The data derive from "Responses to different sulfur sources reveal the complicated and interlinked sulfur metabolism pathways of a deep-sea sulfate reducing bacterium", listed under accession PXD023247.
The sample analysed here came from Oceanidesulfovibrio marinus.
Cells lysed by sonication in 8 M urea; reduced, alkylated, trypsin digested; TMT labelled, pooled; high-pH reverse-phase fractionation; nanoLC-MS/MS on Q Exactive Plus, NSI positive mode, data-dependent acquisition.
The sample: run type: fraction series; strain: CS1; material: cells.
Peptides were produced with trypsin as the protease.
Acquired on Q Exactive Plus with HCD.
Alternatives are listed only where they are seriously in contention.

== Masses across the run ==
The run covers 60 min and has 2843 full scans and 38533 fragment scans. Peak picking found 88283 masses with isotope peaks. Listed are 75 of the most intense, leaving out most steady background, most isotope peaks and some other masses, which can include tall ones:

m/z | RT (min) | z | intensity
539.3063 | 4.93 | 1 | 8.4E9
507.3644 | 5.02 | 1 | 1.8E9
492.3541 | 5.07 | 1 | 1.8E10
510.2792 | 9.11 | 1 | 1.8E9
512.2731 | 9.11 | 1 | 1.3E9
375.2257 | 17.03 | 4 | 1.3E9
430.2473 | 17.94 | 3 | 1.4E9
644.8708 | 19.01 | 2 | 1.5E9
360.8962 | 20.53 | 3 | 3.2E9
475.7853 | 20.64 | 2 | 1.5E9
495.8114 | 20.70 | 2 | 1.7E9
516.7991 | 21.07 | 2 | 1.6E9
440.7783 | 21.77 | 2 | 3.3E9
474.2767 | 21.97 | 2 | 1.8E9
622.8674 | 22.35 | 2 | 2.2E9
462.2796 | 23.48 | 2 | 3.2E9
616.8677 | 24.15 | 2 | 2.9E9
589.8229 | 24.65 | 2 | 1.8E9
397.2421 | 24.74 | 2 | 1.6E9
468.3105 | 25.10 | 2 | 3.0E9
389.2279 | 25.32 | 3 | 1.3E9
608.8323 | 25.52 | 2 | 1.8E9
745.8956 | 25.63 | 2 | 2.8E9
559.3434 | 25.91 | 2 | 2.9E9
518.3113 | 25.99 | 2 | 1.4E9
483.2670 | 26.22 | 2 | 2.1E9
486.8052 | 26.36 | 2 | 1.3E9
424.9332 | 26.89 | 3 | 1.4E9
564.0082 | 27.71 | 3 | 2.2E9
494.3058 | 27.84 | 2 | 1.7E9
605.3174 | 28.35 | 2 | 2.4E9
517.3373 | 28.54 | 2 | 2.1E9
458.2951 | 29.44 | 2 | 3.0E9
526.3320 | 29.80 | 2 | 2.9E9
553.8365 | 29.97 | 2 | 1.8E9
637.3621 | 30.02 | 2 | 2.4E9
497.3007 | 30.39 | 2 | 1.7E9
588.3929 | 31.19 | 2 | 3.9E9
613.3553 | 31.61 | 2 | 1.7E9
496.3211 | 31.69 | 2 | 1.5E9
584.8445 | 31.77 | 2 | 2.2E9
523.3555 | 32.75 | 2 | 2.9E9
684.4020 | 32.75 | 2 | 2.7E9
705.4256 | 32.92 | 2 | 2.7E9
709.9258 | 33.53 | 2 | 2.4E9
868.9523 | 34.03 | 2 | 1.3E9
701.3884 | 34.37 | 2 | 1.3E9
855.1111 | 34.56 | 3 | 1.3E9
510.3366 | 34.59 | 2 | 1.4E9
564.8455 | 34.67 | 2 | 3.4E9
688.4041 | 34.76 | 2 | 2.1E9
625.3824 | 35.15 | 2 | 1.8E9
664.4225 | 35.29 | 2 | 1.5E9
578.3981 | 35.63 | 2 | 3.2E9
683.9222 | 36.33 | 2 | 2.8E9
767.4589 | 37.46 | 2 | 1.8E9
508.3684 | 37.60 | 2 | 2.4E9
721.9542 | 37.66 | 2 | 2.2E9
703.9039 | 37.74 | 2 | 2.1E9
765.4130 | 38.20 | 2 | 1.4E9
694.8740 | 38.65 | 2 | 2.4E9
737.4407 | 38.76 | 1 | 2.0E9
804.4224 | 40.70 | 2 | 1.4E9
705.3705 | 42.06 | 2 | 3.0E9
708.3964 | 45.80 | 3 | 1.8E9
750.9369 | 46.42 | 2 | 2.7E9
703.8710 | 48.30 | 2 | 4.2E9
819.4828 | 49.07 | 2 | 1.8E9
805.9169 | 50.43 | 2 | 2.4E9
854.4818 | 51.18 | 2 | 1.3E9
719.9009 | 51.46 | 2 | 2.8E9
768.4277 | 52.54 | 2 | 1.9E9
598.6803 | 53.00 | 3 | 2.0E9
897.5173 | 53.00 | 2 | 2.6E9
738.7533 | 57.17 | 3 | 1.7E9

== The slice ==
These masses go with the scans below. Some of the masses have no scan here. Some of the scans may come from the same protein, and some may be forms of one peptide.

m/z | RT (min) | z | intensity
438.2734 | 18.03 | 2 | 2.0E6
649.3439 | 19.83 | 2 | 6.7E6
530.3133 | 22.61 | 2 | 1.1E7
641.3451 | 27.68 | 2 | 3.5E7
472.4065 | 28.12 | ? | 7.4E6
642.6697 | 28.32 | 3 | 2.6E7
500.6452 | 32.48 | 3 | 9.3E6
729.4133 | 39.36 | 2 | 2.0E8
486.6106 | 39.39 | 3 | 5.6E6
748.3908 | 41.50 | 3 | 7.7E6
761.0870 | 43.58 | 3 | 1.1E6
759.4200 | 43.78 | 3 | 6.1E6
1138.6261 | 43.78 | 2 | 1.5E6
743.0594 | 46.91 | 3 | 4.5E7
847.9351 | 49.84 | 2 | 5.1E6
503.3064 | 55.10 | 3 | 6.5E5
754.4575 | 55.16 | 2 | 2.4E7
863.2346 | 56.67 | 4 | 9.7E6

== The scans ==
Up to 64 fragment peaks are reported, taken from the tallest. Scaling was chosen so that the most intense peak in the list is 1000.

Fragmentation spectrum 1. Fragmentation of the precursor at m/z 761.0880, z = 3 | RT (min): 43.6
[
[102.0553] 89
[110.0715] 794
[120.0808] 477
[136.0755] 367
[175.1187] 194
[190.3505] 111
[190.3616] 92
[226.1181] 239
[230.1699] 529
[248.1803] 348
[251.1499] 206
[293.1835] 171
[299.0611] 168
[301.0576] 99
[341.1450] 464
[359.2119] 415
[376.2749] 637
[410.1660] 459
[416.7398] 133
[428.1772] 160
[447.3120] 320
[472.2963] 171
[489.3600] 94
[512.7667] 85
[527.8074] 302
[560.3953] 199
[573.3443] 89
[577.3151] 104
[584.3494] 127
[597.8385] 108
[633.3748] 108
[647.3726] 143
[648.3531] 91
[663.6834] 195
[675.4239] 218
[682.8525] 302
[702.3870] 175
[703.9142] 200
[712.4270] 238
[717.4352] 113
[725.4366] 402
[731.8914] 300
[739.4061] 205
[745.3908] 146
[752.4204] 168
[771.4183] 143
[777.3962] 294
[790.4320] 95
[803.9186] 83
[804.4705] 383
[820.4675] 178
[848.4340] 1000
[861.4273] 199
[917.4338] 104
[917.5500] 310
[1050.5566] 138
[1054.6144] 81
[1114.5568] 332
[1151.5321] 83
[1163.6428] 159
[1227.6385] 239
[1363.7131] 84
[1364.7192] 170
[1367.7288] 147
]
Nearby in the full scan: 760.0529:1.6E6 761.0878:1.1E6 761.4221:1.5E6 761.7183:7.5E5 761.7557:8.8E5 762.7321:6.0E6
Top hit: [TMT6plex]-AVNEGALDDIHLEDIAK[TMT6plex] (0.99)
Source protein: ATP synthase subunit alpha (atpA, A0A6P1ZCJ8)
Explained peaks:
376.27 → y1
447.31 → y2
560.40 → y3
675.42 → y4
804.47 → y5
917.55 → y6
1054.61 → y7
527.81 → y7 2+
584.35 → y8 2+
771.42 → b6
1114.56 → b9
1227.64 → b10
682.85 → b11 2+
803.92 → b13 2+
861.43 → b14 2+
102.06 → E immonium
110.07 → H immonium
230.17 → intact tag

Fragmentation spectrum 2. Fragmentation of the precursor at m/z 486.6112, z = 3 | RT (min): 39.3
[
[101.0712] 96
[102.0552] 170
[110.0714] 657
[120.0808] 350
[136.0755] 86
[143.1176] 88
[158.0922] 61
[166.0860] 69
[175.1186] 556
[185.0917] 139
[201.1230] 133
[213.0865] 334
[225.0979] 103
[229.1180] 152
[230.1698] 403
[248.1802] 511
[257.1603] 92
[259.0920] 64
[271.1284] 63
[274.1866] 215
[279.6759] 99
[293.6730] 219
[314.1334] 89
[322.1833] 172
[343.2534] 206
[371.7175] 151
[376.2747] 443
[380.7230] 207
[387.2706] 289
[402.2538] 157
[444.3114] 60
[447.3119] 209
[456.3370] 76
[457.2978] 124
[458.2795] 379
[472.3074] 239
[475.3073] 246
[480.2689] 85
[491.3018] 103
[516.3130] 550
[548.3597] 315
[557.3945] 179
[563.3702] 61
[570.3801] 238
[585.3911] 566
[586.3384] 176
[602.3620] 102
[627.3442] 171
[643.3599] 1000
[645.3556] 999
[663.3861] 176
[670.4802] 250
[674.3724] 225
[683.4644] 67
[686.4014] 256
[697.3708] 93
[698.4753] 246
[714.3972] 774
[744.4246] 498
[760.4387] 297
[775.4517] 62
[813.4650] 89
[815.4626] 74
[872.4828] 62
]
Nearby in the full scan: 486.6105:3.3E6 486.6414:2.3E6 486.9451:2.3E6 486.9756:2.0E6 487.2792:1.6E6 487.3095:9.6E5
Top hit: [TMT6plex]-LDQGAVEELVR (0.99)
Source protein: Malonyl CoA-acyl carrier protein transacylase (E8L03_00730, A0ABX6NAB1)
Explained peaks:
175.12 → y1
274.19 → y2
387.27 → y3
516.31 → y4
645.36 → y5
744.42 → y6
815.46 → y7
872.48 → y8
343.25 → b1
458.28 → b2
586.34 → b3
643.36 → b4
714.40 → b5
813.47 → b6
158.09 → y1-NH3
257.16 → y2-NH3
627.34 → y5-H2O
697.37 → b5-NH3
686.40 → a5
201.12 → int. VE-CO
229.12 → int. VE
259.09 → int. EE
101.07 → Q immonium
102.06 → E immonium
230.17 → intact tag

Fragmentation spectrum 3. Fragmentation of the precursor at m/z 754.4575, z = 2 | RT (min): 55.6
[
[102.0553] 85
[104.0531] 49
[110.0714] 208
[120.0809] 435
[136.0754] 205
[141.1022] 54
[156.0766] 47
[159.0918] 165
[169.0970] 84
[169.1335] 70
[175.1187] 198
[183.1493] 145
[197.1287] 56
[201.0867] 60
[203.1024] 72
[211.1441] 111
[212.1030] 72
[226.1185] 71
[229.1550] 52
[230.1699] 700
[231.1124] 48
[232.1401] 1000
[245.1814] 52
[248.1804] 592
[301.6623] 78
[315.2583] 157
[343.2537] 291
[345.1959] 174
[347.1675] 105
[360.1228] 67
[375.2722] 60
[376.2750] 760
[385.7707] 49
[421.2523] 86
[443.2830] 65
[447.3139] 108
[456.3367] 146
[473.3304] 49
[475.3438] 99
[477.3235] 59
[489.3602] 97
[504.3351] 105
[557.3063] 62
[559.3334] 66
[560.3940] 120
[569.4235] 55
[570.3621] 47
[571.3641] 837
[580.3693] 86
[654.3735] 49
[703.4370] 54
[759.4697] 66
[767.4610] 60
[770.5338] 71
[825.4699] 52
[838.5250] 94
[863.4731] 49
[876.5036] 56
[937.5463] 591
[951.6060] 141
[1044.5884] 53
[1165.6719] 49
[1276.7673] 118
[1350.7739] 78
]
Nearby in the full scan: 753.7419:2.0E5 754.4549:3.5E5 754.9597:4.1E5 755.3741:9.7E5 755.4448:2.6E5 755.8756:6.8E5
Top hit: [TMT6plex]-IIDPLGLPLDGR (0.99)
Source protein: ATP synthase subunit alpha (atpA, A0A6P1ZCJ8)
Explained peaks:
175.12 → y1
232.14 → y2
347.17 → y3
557.31 → y5
937.55 → y9
343.25 → b1
456.34 → b2
571.36 → b3
838.53 → b6
951.61 → b7
1276.77 → b10
315.26 → a1
230.17 → intact tag

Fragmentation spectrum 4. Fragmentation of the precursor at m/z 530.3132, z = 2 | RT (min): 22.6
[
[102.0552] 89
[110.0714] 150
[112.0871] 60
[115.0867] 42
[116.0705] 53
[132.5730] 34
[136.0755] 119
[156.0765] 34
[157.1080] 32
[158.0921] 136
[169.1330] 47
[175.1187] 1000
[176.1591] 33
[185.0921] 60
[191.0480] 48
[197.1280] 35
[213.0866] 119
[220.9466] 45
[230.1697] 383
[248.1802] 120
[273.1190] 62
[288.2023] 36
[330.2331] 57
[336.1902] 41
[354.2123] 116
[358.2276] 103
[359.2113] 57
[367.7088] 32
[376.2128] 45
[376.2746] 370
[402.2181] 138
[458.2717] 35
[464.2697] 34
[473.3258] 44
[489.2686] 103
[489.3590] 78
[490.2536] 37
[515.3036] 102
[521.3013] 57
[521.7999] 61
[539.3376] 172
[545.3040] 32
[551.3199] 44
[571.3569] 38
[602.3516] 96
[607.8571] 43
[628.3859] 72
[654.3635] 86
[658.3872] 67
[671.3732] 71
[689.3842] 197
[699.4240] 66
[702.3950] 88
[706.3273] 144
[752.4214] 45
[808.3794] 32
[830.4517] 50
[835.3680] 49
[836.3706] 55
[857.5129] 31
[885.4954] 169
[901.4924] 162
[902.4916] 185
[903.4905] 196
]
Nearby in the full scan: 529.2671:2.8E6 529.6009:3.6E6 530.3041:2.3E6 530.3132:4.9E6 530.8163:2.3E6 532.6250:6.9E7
Top hit: [TMT6plex]-QMISPVR (0.99)
Source protein: Malonyl CoA-acyl carrier protein transacylase (E8L03_00730, A0ABX6NAB1)
Explained peaks:
175.12 → y1
458.27 → y4
571.36 → y5
702.40 → y6
358.23 → b1
489.27 → b2
602.35 → b3
689.38 → b4
157.11 → y1-H2O
158.09 → y1-NH3
354.21 → y3-NH3
671.37 → b4-H2O
330.23 → a1
521.30 → p-H2O 2+
521.80 → p-NH3 2+
112.09 → R-NH3 immonium
230.17 → intact tag

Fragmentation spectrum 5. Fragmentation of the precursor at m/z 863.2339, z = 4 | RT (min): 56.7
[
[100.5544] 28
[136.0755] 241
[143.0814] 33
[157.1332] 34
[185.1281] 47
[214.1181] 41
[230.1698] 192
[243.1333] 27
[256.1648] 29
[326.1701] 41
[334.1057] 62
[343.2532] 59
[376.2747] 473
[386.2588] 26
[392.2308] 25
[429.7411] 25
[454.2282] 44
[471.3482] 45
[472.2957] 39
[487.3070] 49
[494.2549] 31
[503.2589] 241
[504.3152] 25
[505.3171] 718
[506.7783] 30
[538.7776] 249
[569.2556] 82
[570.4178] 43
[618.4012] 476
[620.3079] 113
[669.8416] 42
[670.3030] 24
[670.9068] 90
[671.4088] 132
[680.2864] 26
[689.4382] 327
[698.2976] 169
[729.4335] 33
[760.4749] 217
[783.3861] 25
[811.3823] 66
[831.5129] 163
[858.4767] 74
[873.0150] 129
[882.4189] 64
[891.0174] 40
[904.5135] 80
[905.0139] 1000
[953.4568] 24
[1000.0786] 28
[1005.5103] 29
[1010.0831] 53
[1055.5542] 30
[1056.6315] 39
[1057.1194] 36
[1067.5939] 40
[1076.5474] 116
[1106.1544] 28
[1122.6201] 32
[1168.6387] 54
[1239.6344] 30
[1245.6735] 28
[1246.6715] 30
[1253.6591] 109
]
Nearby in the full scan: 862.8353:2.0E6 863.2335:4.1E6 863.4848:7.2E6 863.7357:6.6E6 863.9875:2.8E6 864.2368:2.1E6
Top hit: [TMT6plex]-LESLGEM[Oxidation]AYVLK[TMT6plex]PLDQDEIAAALEK[TMT6plex] (0.99)
Source protein: Response regulator (DQK91_00740, A0A6P1ZPL4)
Explained peaks:
376.27 → y1
505.32 → y2
618.40 → y3
689.44 → y4
760.47 → y5
831.51 → y6
1000.08 → y14 2+
1106.15 → y16 2+
343.25 → b1
472.30 → b2
729.43 → b5
858.48 → b6
1005.51 → b7
1076.55 → b8
905.01 → b12 2+
1010.08 → b14 2+
1067.59 → b15 2+
1253.66 → b18 2+
487.31 → y2-H2O
1122.62 → b16-H2O 2+
143.08 → int. AA
157.13 → int. IA-CO
185.13 → int. IA
214.12 → int. AAA
243.13 → int. EI
256.16 → int. IAA
326.17 → int. PLD
334.11 → int. GEM[Oxidation]
454.23 → int. PLDQ
471.35 → int. LK[TMT6plex]
569.26 → int. PLDQD
570.42 → int. VLK[TMT6plex]
698.30 → int. PLDQDE
136.08 → Y immonium
230.17 → intact tag

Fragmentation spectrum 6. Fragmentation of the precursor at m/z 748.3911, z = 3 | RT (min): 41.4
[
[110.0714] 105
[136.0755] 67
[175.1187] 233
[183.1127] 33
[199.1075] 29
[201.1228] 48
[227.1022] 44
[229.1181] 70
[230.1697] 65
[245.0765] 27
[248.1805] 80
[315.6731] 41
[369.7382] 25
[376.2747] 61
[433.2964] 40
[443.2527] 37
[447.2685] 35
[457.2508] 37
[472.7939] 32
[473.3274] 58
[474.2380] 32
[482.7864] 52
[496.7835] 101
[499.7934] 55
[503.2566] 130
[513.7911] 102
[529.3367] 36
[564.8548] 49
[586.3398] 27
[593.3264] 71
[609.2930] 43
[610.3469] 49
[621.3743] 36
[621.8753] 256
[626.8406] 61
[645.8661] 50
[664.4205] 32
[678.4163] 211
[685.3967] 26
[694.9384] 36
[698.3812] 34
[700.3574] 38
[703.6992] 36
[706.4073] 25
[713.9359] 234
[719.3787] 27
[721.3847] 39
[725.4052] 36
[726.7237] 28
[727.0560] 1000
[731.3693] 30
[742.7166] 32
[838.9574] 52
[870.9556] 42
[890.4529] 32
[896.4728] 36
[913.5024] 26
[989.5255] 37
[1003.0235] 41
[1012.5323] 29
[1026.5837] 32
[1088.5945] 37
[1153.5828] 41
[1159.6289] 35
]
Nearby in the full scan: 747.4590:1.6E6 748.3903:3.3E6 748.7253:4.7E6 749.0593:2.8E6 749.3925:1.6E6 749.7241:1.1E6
Top hit: [TMT6plex]-EDRPSVIPEM[Oxidation]LLDNVDR (0.99)
Source protein: Hydroxyacid dehydrogenase (E8L03_15975, A0ABX6NI82)
Explained peaks:
175.12 → y1
503.26 → y4
731.37 → y6
609.29 → y10 2+
474.24 → b2
315.67 → b3 2+
913.50 → b6
457.25 → b6 2+
1026.58 → b7
513.79 → b7 2+
626.84 → b9 2+
700.36 → b10 2+
870.96 → b13 2+
1153.58 → y10-CH4SO
896.47 → b6-NH3
727.06 → p-CH4SO 3+
742.72 → p-NH3 3+
230.17 → intact tag

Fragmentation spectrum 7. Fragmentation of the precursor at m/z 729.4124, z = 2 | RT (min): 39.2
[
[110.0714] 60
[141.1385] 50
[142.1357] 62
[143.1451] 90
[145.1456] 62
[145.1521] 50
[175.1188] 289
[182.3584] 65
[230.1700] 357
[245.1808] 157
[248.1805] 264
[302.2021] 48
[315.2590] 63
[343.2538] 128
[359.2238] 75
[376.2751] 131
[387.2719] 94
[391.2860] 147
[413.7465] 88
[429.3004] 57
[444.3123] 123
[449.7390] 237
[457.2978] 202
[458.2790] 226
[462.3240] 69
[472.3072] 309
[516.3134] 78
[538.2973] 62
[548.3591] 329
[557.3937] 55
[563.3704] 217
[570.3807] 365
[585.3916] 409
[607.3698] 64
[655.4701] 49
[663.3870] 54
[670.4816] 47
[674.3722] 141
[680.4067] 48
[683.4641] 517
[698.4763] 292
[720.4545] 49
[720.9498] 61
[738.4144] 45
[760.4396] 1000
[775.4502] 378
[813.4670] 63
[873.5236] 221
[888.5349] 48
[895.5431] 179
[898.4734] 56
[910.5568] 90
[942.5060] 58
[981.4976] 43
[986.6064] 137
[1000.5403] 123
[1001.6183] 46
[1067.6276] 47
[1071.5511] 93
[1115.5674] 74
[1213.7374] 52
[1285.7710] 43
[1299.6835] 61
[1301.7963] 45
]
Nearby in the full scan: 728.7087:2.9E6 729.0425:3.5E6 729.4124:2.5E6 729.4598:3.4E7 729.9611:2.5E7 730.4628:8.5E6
Same neutral mass as scan 2, in a different charge state and at about the same time. Shared peaks include scan 2's b1, b2, b6, y1, y3 and y4.
Top hit: [TMT6plex]-LDQGAVEELVR (0.90)
Source protein: Malonyl CoA-acyl carrier protein transacylase (E8L03_00730, A0ABX6NAB1)
Explained peaks:
175.12 → y1
387.27 → y3
516.31 → y4
1000.54 → y9
1115.57 → y10
343.25 → b1
458.28 → b2
813.47 → b6
942.51 → b7
1071.55 → b8
315.26 → a1
230.17 → intact tag

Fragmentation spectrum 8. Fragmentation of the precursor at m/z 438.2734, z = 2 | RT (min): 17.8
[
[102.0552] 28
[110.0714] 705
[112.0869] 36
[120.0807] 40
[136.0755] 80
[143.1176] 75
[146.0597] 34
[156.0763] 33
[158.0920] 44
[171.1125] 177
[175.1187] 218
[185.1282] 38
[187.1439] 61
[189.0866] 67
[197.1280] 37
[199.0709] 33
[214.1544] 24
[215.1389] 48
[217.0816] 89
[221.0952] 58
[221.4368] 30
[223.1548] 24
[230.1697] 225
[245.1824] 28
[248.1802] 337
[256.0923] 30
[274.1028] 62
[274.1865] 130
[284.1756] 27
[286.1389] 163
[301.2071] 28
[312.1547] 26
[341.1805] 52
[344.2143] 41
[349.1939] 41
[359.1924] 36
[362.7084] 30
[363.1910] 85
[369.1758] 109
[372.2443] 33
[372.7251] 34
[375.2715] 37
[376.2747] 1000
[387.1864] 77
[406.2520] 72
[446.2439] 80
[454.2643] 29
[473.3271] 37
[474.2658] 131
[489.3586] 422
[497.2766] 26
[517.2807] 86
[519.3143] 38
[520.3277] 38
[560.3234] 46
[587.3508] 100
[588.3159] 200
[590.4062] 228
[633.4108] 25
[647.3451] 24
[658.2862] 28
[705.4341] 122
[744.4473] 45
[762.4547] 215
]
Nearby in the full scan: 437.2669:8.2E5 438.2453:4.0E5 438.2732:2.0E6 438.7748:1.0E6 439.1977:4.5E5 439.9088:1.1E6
Top hit: unassigned

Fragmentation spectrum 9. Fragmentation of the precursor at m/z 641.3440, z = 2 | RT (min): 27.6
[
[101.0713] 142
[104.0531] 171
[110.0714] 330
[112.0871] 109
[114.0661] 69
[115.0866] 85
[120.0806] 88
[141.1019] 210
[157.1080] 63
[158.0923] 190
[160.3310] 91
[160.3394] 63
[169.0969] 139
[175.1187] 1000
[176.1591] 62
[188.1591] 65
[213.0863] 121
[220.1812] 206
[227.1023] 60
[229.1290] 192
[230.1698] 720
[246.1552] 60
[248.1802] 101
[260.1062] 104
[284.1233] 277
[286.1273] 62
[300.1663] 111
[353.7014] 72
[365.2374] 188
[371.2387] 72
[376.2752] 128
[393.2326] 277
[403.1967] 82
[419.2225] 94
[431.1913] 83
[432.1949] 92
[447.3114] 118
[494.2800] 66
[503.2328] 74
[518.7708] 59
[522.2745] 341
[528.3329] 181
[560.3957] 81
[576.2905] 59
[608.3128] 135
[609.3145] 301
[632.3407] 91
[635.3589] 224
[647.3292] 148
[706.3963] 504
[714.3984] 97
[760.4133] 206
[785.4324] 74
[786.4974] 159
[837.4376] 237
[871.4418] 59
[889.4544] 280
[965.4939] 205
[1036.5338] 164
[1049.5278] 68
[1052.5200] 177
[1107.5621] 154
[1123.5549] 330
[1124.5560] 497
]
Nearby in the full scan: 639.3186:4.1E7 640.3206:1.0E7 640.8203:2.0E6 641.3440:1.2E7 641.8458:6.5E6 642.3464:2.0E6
Top hit: [TMT6plex]-YEIAMQAAR (0.99)
Source protein: Hydroxyacid dehydrogenase (E8L03_15975, A0ABX6NI82)
Explained peaks:
175.12 → y1
246.16 → y2
576.29 → y5
647.33 → y6
760.41 → y7
889.45 → y8
393.23 → b1
522.27 → b2
635.36 → b3
706.40 → b4
837.44 → b5
965.49 → b6
1036.53 → b7
1107.56 → b8
157.11 → y1-H2O
158.09 → y1-NH3
229.13 → y2-NH3
300.17 → y3-NH3
871.44 → y8-H2O
365.24 → a1
494.28 → a2
632.34 → p-H2O 2+
260.11 → int. MQ
101.07 → Q immonium
104.05 → M immonium
112.09 → R-NH3 immonium
230.17 → intact tag

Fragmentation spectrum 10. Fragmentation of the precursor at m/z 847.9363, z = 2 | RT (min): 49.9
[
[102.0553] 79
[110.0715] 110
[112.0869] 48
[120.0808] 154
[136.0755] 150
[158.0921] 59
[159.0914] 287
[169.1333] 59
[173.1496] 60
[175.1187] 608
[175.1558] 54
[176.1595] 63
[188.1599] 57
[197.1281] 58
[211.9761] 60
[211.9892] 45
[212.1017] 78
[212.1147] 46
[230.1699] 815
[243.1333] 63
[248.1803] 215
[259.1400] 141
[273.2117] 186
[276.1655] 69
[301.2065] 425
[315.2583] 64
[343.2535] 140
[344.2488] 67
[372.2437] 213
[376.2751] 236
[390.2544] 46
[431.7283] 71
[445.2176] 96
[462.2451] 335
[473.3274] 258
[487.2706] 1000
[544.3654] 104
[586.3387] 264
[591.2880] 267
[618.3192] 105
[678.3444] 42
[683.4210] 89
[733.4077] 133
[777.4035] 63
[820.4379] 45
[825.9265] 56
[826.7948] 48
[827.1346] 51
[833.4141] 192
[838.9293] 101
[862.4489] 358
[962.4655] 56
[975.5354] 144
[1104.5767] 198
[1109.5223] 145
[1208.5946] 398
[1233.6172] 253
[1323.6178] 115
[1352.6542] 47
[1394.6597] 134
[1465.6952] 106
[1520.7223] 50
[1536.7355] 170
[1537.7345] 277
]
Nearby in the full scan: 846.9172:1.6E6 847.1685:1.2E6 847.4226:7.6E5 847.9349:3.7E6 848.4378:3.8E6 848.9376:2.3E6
Top hit: [TMT6plex]-AADVFELEEWTR (0.99)
Source protein: Hydroxyacid dehydrogenase (E8L03_15975, A0ABX6NI82)
Explained peaks:
175.12 → y1
276.17 → y2
462.25 → y3
591.29 → y4
833.41 → y6
1109.52 → y8
1208.59 → y9
1323.62 → y10
1394.66 → y11
301.21 → b1
372.24 → b2
487.27 → b3
586.34 → b4
733.41 → b5
862.45 → b6
975.54 → b7
1104.58 → b8
1233.62 → b9
158.09 → y1-NH3
259.14 → y2-NH3
445.22 → y3-NH3
273.21 → a1
344.25 → a2
838.93 → p-H2O 2+
243.13 → int. EL
102.06 → E immonium
112.09 → R-NH3 immonium
120.08 → F immonium
159.09 → W immonium
230.17 → intact tag

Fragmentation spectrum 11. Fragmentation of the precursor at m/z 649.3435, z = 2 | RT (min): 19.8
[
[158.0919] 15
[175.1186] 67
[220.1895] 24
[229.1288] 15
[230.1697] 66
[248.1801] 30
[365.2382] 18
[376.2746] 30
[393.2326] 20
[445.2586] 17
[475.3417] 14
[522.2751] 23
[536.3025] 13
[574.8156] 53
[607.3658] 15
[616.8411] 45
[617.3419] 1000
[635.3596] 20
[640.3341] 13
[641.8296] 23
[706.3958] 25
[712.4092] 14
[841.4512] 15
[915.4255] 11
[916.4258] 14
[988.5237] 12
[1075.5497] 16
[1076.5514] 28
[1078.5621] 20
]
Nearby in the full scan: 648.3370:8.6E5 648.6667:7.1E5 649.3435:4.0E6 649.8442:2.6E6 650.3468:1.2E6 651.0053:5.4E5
Relative to scan 9, the neutral mass is about 16.00 Da heavier. Recurring here: that scan's b1, b2, b3, b4 and y1.
Top hit: [TMT6plex]-YEIAM[Oxidation]QAAR (0.99)
Source protein: Hydroxyacid dehydrogenase (E8L03_15975, A0ABX6NI82)
Explained peaks:
175.12 → y1
393.23 → b1
522.28 → b2
635.36 → b3
706.40 → b4
158.09 → y1-NH3
229.13 → y2-NH3
712.41 → y7-CH4SO
841.45 → y8-CH4SO
988.52 → b7-CH4SO
365.24 → a1
607.37 → a3
617.34 → p-CH4SO 2+
640.33 → p-H2O 2+
230.17 → intact tag

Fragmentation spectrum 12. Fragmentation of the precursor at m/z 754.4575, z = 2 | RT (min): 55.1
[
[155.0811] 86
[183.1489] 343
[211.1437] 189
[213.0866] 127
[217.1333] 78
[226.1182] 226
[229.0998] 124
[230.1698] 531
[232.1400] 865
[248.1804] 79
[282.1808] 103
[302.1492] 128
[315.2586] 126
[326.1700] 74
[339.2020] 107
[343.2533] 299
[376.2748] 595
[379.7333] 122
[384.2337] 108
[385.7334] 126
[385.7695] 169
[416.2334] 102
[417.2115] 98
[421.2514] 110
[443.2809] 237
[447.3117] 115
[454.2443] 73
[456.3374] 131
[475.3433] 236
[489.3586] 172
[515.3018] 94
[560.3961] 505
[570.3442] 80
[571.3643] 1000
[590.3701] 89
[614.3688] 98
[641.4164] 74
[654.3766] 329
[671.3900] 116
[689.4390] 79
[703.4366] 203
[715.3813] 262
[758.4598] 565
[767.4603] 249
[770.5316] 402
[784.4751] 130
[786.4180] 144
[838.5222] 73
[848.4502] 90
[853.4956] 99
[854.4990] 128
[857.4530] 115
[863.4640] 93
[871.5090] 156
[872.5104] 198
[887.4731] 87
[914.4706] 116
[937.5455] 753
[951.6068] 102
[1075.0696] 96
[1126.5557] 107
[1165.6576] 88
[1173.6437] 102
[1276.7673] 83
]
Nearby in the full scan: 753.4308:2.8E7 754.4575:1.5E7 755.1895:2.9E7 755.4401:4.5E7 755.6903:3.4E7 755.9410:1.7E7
Same precursor as scan 3. The peaks in common include that scan's b1, b2, b3, b6, b7, b10, y2 and y9.
Top hit: [TMT6plex]-IIDPLGLPLDGR (0.99)
Source protein: ATP synthase subunit alpha (atpA, A0A6P1ZCJ8)
Explained peaks:
232.14 → y2
937.55 → y9
1165.66 → y11
343.25 → b1
456.34 → b2
571.36 → b3
838.52 → b6
951.61 → b7
1276.77 → b10
315.26 → a1
326.17 → int. IDP
230.17 → intact tag
Looks chimeric with: [TMT6plex]-EGVVGLSPFGPMVPADVK[TMT6plex] (3+, m/z 753.09): y1 376.27, b2 416.23, y2 475.34, b3 515.30, y3 590.37, b4 614.37, b5 671.39, y5 758.46, b6 784.48, b7 871.51

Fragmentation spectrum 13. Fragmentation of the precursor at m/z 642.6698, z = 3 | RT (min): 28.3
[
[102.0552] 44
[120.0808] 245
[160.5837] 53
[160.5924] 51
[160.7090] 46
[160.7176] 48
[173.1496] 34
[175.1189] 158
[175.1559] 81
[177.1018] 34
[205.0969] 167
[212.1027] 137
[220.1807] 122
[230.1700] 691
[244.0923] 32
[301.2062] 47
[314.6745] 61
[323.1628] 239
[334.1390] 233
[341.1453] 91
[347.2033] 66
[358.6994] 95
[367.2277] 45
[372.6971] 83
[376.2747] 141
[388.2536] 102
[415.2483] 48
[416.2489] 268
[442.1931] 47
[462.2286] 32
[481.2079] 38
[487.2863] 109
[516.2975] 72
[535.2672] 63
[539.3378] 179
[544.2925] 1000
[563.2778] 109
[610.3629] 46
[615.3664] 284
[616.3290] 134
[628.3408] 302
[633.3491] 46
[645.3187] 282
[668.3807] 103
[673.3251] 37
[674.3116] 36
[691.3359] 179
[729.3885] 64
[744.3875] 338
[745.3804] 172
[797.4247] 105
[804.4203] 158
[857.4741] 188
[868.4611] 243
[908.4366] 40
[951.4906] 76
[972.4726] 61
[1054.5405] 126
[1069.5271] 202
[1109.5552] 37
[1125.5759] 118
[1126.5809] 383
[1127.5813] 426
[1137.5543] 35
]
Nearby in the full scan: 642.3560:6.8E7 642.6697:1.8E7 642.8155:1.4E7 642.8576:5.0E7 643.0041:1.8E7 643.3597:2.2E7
Top hit: [TMT6plex]-HYDVIPNETPGALDR (0.99)
Source protein: Hydroxyacid dehydrogenase (E8L03_15975, A0ABX6NI82)
Explained peaks:
175.12 → y1
628.34 → y6
314.67 → y6 2+
729.39 → y7
972.47 → y9
1069.53 → y10
535.27 → y10 2+
367.23 → b1
645.32 → b3
323.16 → b3 2+
744.39 → b4
372.70 → b4 2+
857.47 → b5
341.15 → int. PNE
442.19 → int. PNET
102.06 → E immonium
230.17 → intact tag

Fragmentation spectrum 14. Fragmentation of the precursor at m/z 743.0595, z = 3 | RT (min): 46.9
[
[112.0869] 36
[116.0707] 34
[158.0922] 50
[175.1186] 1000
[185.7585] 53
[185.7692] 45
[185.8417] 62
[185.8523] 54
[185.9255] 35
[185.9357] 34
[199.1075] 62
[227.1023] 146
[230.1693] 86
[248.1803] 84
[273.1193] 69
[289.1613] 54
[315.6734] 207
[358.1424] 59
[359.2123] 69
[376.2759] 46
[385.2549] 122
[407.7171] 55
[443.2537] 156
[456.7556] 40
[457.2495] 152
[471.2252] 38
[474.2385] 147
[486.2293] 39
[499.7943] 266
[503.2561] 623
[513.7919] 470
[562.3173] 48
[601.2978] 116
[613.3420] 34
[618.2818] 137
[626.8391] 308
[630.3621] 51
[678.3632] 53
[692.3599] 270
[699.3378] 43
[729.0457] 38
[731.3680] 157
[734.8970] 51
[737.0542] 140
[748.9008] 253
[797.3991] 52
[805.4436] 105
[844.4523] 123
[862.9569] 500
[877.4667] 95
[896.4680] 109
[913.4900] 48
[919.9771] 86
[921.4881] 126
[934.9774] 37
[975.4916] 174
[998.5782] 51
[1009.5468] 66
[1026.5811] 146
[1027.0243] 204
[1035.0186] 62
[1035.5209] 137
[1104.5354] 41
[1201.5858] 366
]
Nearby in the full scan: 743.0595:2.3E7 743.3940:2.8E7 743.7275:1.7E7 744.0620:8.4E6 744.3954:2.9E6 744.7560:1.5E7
Compared with scan 6, the neutral mass is about 15.99 Da lighter. Shared peaks include scan 6's b6, b6 2+, b7, b7 2+, b9 2+, y1, y4 and y6. Shifted by that mass, divided by the ion's charge: that scan's b10 2+ to 692.36, b13 2+ to 862.96, y10 2+ to 601.30.
Top hit: [TMT6plex]-EDRPSVIPEMLLDNVDR (0.99)
Source protein: Hydroxyacid dehydrogenase (E8L03_15975, A0ABX6NI82)
Explained peaks:
175.12 → y1
503.26 → y4
618.28 → y5
731.37 → y6
844.45 → y7
975.49 → y8
1104.54 → y9
1201.59 → y10
601.30 → y10 2+
877.47 → y15 2+
934.98 → y16 2+
359.21 → b1
474.24 → b2
315.67 → b3 2+
407.72 → b5 2+
913.49 → b6
457.25 → b6 2+
1026.58 → b7
513.79 → b7 2+
562.32 → b8 2+
626.84 → b9 2+
692.36 → b10 2+
748.90 → b11 2+
805.44 → b12 2+
862.96 → b13 2+
919.98 → b14 2+
1027.02 → b16 2+
158.09 → y1-NH3
273.12 → y2-NH3
486.23 → y4-NH3
797.40 → b5-NH3
896.47 → b6-NH3
1009.55 → b7-NH3
998.58 → a7
737.05 → p-H2O 3+
199.11 → int. PE-CO
227.10 → int. PE
358.14 → int. PEM
471.23 → int. IPEM
699.34 → int. PEMLLD
112.09 → R-NH3 immonium
230.17 → intact tag

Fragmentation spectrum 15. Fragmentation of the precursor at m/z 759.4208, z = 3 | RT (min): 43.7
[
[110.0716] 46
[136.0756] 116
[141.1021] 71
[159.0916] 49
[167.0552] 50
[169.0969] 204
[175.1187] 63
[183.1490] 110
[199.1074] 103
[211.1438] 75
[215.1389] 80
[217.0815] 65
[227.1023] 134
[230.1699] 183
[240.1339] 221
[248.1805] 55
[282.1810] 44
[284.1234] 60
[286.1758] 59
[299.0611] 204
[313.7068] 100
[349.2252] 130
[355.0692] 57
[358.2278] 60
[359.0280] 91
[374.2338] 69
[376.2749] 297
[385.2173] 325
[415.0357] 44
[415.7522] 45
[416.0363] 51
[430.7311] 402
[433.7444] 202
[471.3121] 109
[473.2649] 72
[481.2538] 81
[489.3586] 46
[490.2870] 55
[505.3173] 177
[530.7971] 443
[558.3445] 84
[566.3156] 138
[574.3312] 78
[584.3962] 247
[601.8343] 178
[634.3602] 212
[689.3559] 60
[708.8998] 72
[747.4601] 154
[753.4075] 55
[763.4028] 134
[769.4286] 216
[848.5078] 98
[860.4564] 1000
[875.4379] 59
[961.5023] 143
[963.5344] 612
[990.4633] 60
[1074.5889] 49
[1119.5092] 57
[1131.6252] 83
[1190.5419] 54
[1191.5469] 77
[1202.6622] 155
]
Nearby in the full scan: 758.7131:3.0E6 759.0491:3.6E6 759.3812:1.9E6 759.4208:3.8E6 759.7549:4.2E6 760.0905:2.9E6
Top hit: [TMT6plex]-QILYTDPAALTPEEEK[TMT6plex] (0.99)
Source protein: Hydroxyacid dehydrogenase (E8L03_15975, A0ABX6NI82)
Explained peaks:
376.27 → y1
505.32 → y2
634.36 → y3
763.40 → y4
860.46 → y5
430.73 → y5 2+
961.50 → y6
481.25 → y6 2+
1074.59 → y7
358.23 → b1
471.31 → b2
584.40 → b3
747.46 → b4
848.51 → b5
963.53 → b6
1131.63 → b8
1202.66 → b9
753.41 → p-H2O 3+
141.10 → int. PA-CO
169.10 → int. PA
199.11 → int. TP
215.14 → int. LT
217.08 → int. TD
227.10 → int. PE
240.13 → int. PAA
284.12 → int. DPA
286.18 → int. ALT
136.08 → Y immonium
230.17 → intact tag

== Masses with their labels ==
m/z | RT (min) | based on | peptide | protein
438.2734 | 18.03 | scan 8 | not assigned | -
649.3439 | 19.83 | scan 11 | [TMT6plex]-YEIAM[Oxidation]QAAR | Hydroxyacid dehydrogenase (A0ABX6NI82)
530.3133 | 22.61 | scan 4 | [TMT6plex]-QMISPVR | Malonyl CoA-acyl carrier protein transacylase (A0ABX6NAB1)
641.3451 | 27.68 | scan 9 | [TMT6plex]-YEIAMQAAR | Hydroxyacid dehydrogenase (A0ABX6NI82)
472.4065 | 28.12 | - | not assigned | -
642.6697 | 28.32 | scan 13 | [TMT6plex]-HYDVIPNETPGALDR | Hydroxyacid dehydrogenase (A0ABX6NI82)
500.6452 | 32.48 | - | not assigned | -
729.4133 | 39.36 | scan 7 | [TMT6plex]-LDQGAVEELVR | Malonyl CoA-acyl carrier protein transacylase (A0ABX6NAB1)
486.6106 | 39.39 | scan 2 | [TMT6plex]-LDQGAVEELVR | Malonyl CoA-acyl carrier protein transacylase (A0ABX6NAB1)
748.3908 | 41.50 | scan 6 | [TMT6plex]-EDRPSVIPEM[Oxidation]LLDNVDR | Hydroxyacid dehydrogenase (A0ABX6NI82)
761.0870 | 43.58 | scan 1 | [TMT6plex]-AVNEGALDDIHLEDIAK[TMT6plex] | atpA
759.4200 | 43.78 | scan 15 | [TMT6plex]-QILYTDPAALTPEEEK[TMT6plex] | Hydroxyacid dehydrogenase (A0ABX6NI82)
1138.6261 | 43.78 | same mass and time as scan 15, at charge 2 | [TMT6plex]-QILYTDPAALTPEEEK[TMT6plex] | Hydroxyacid dehydrogenase (A0ABX6NI82)
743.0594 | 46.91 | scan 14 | [TMT6plex]-EDRPSVIPEMLLDNVDR | Hydroxyacid dehydrogenase (A0ABX6NI82)
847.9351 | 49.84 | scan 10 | [TMT6plex]-AADVFELEEWTR | Hydroxyacid dehydrogenase (A0ABX6NI82)
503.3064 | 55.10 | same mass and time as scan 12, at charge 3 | [TMT6plex]-IIDPLGLPLDGR | atpA
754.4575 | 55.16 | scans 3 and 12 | [TMT6plex]-IIDPLGLPLDGR | atpA
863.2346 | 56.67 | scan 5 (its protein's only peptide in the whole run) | [TMT6plex]-LESLGEM[Oxidation]AYVLK[TMT6plex]PLDQDEIAAALEK[TMT6plex] | Response regulator (A0A6P1ZPL4) (rests on one peptide)

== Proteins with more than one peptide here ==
- Scans 1, 3 and 12: 2 peptides of ATP synthase subunit alpha (atpA, A0A6P1ZCJ8). These scans cover residues 119-130 and 451-467 of its 517 residues.
- Scans 2, 4 and 7: 2 peptides of Malonyl CoA-acyl carrier protein transacylase (E8L03_00730, A0ABX6NAB1). These scans cover residues 143-153 and 256-262 of its 318 residues.
- Scans 6, 9, 10, 11, 13, 14 and 15: 5 peptides of Hydroxyacid dehydrogenase (E8L03_15975, A0ABX6NI82). These scans cover residues 23-37, 172-187, 261-289 and 305-313 of its 333 residues.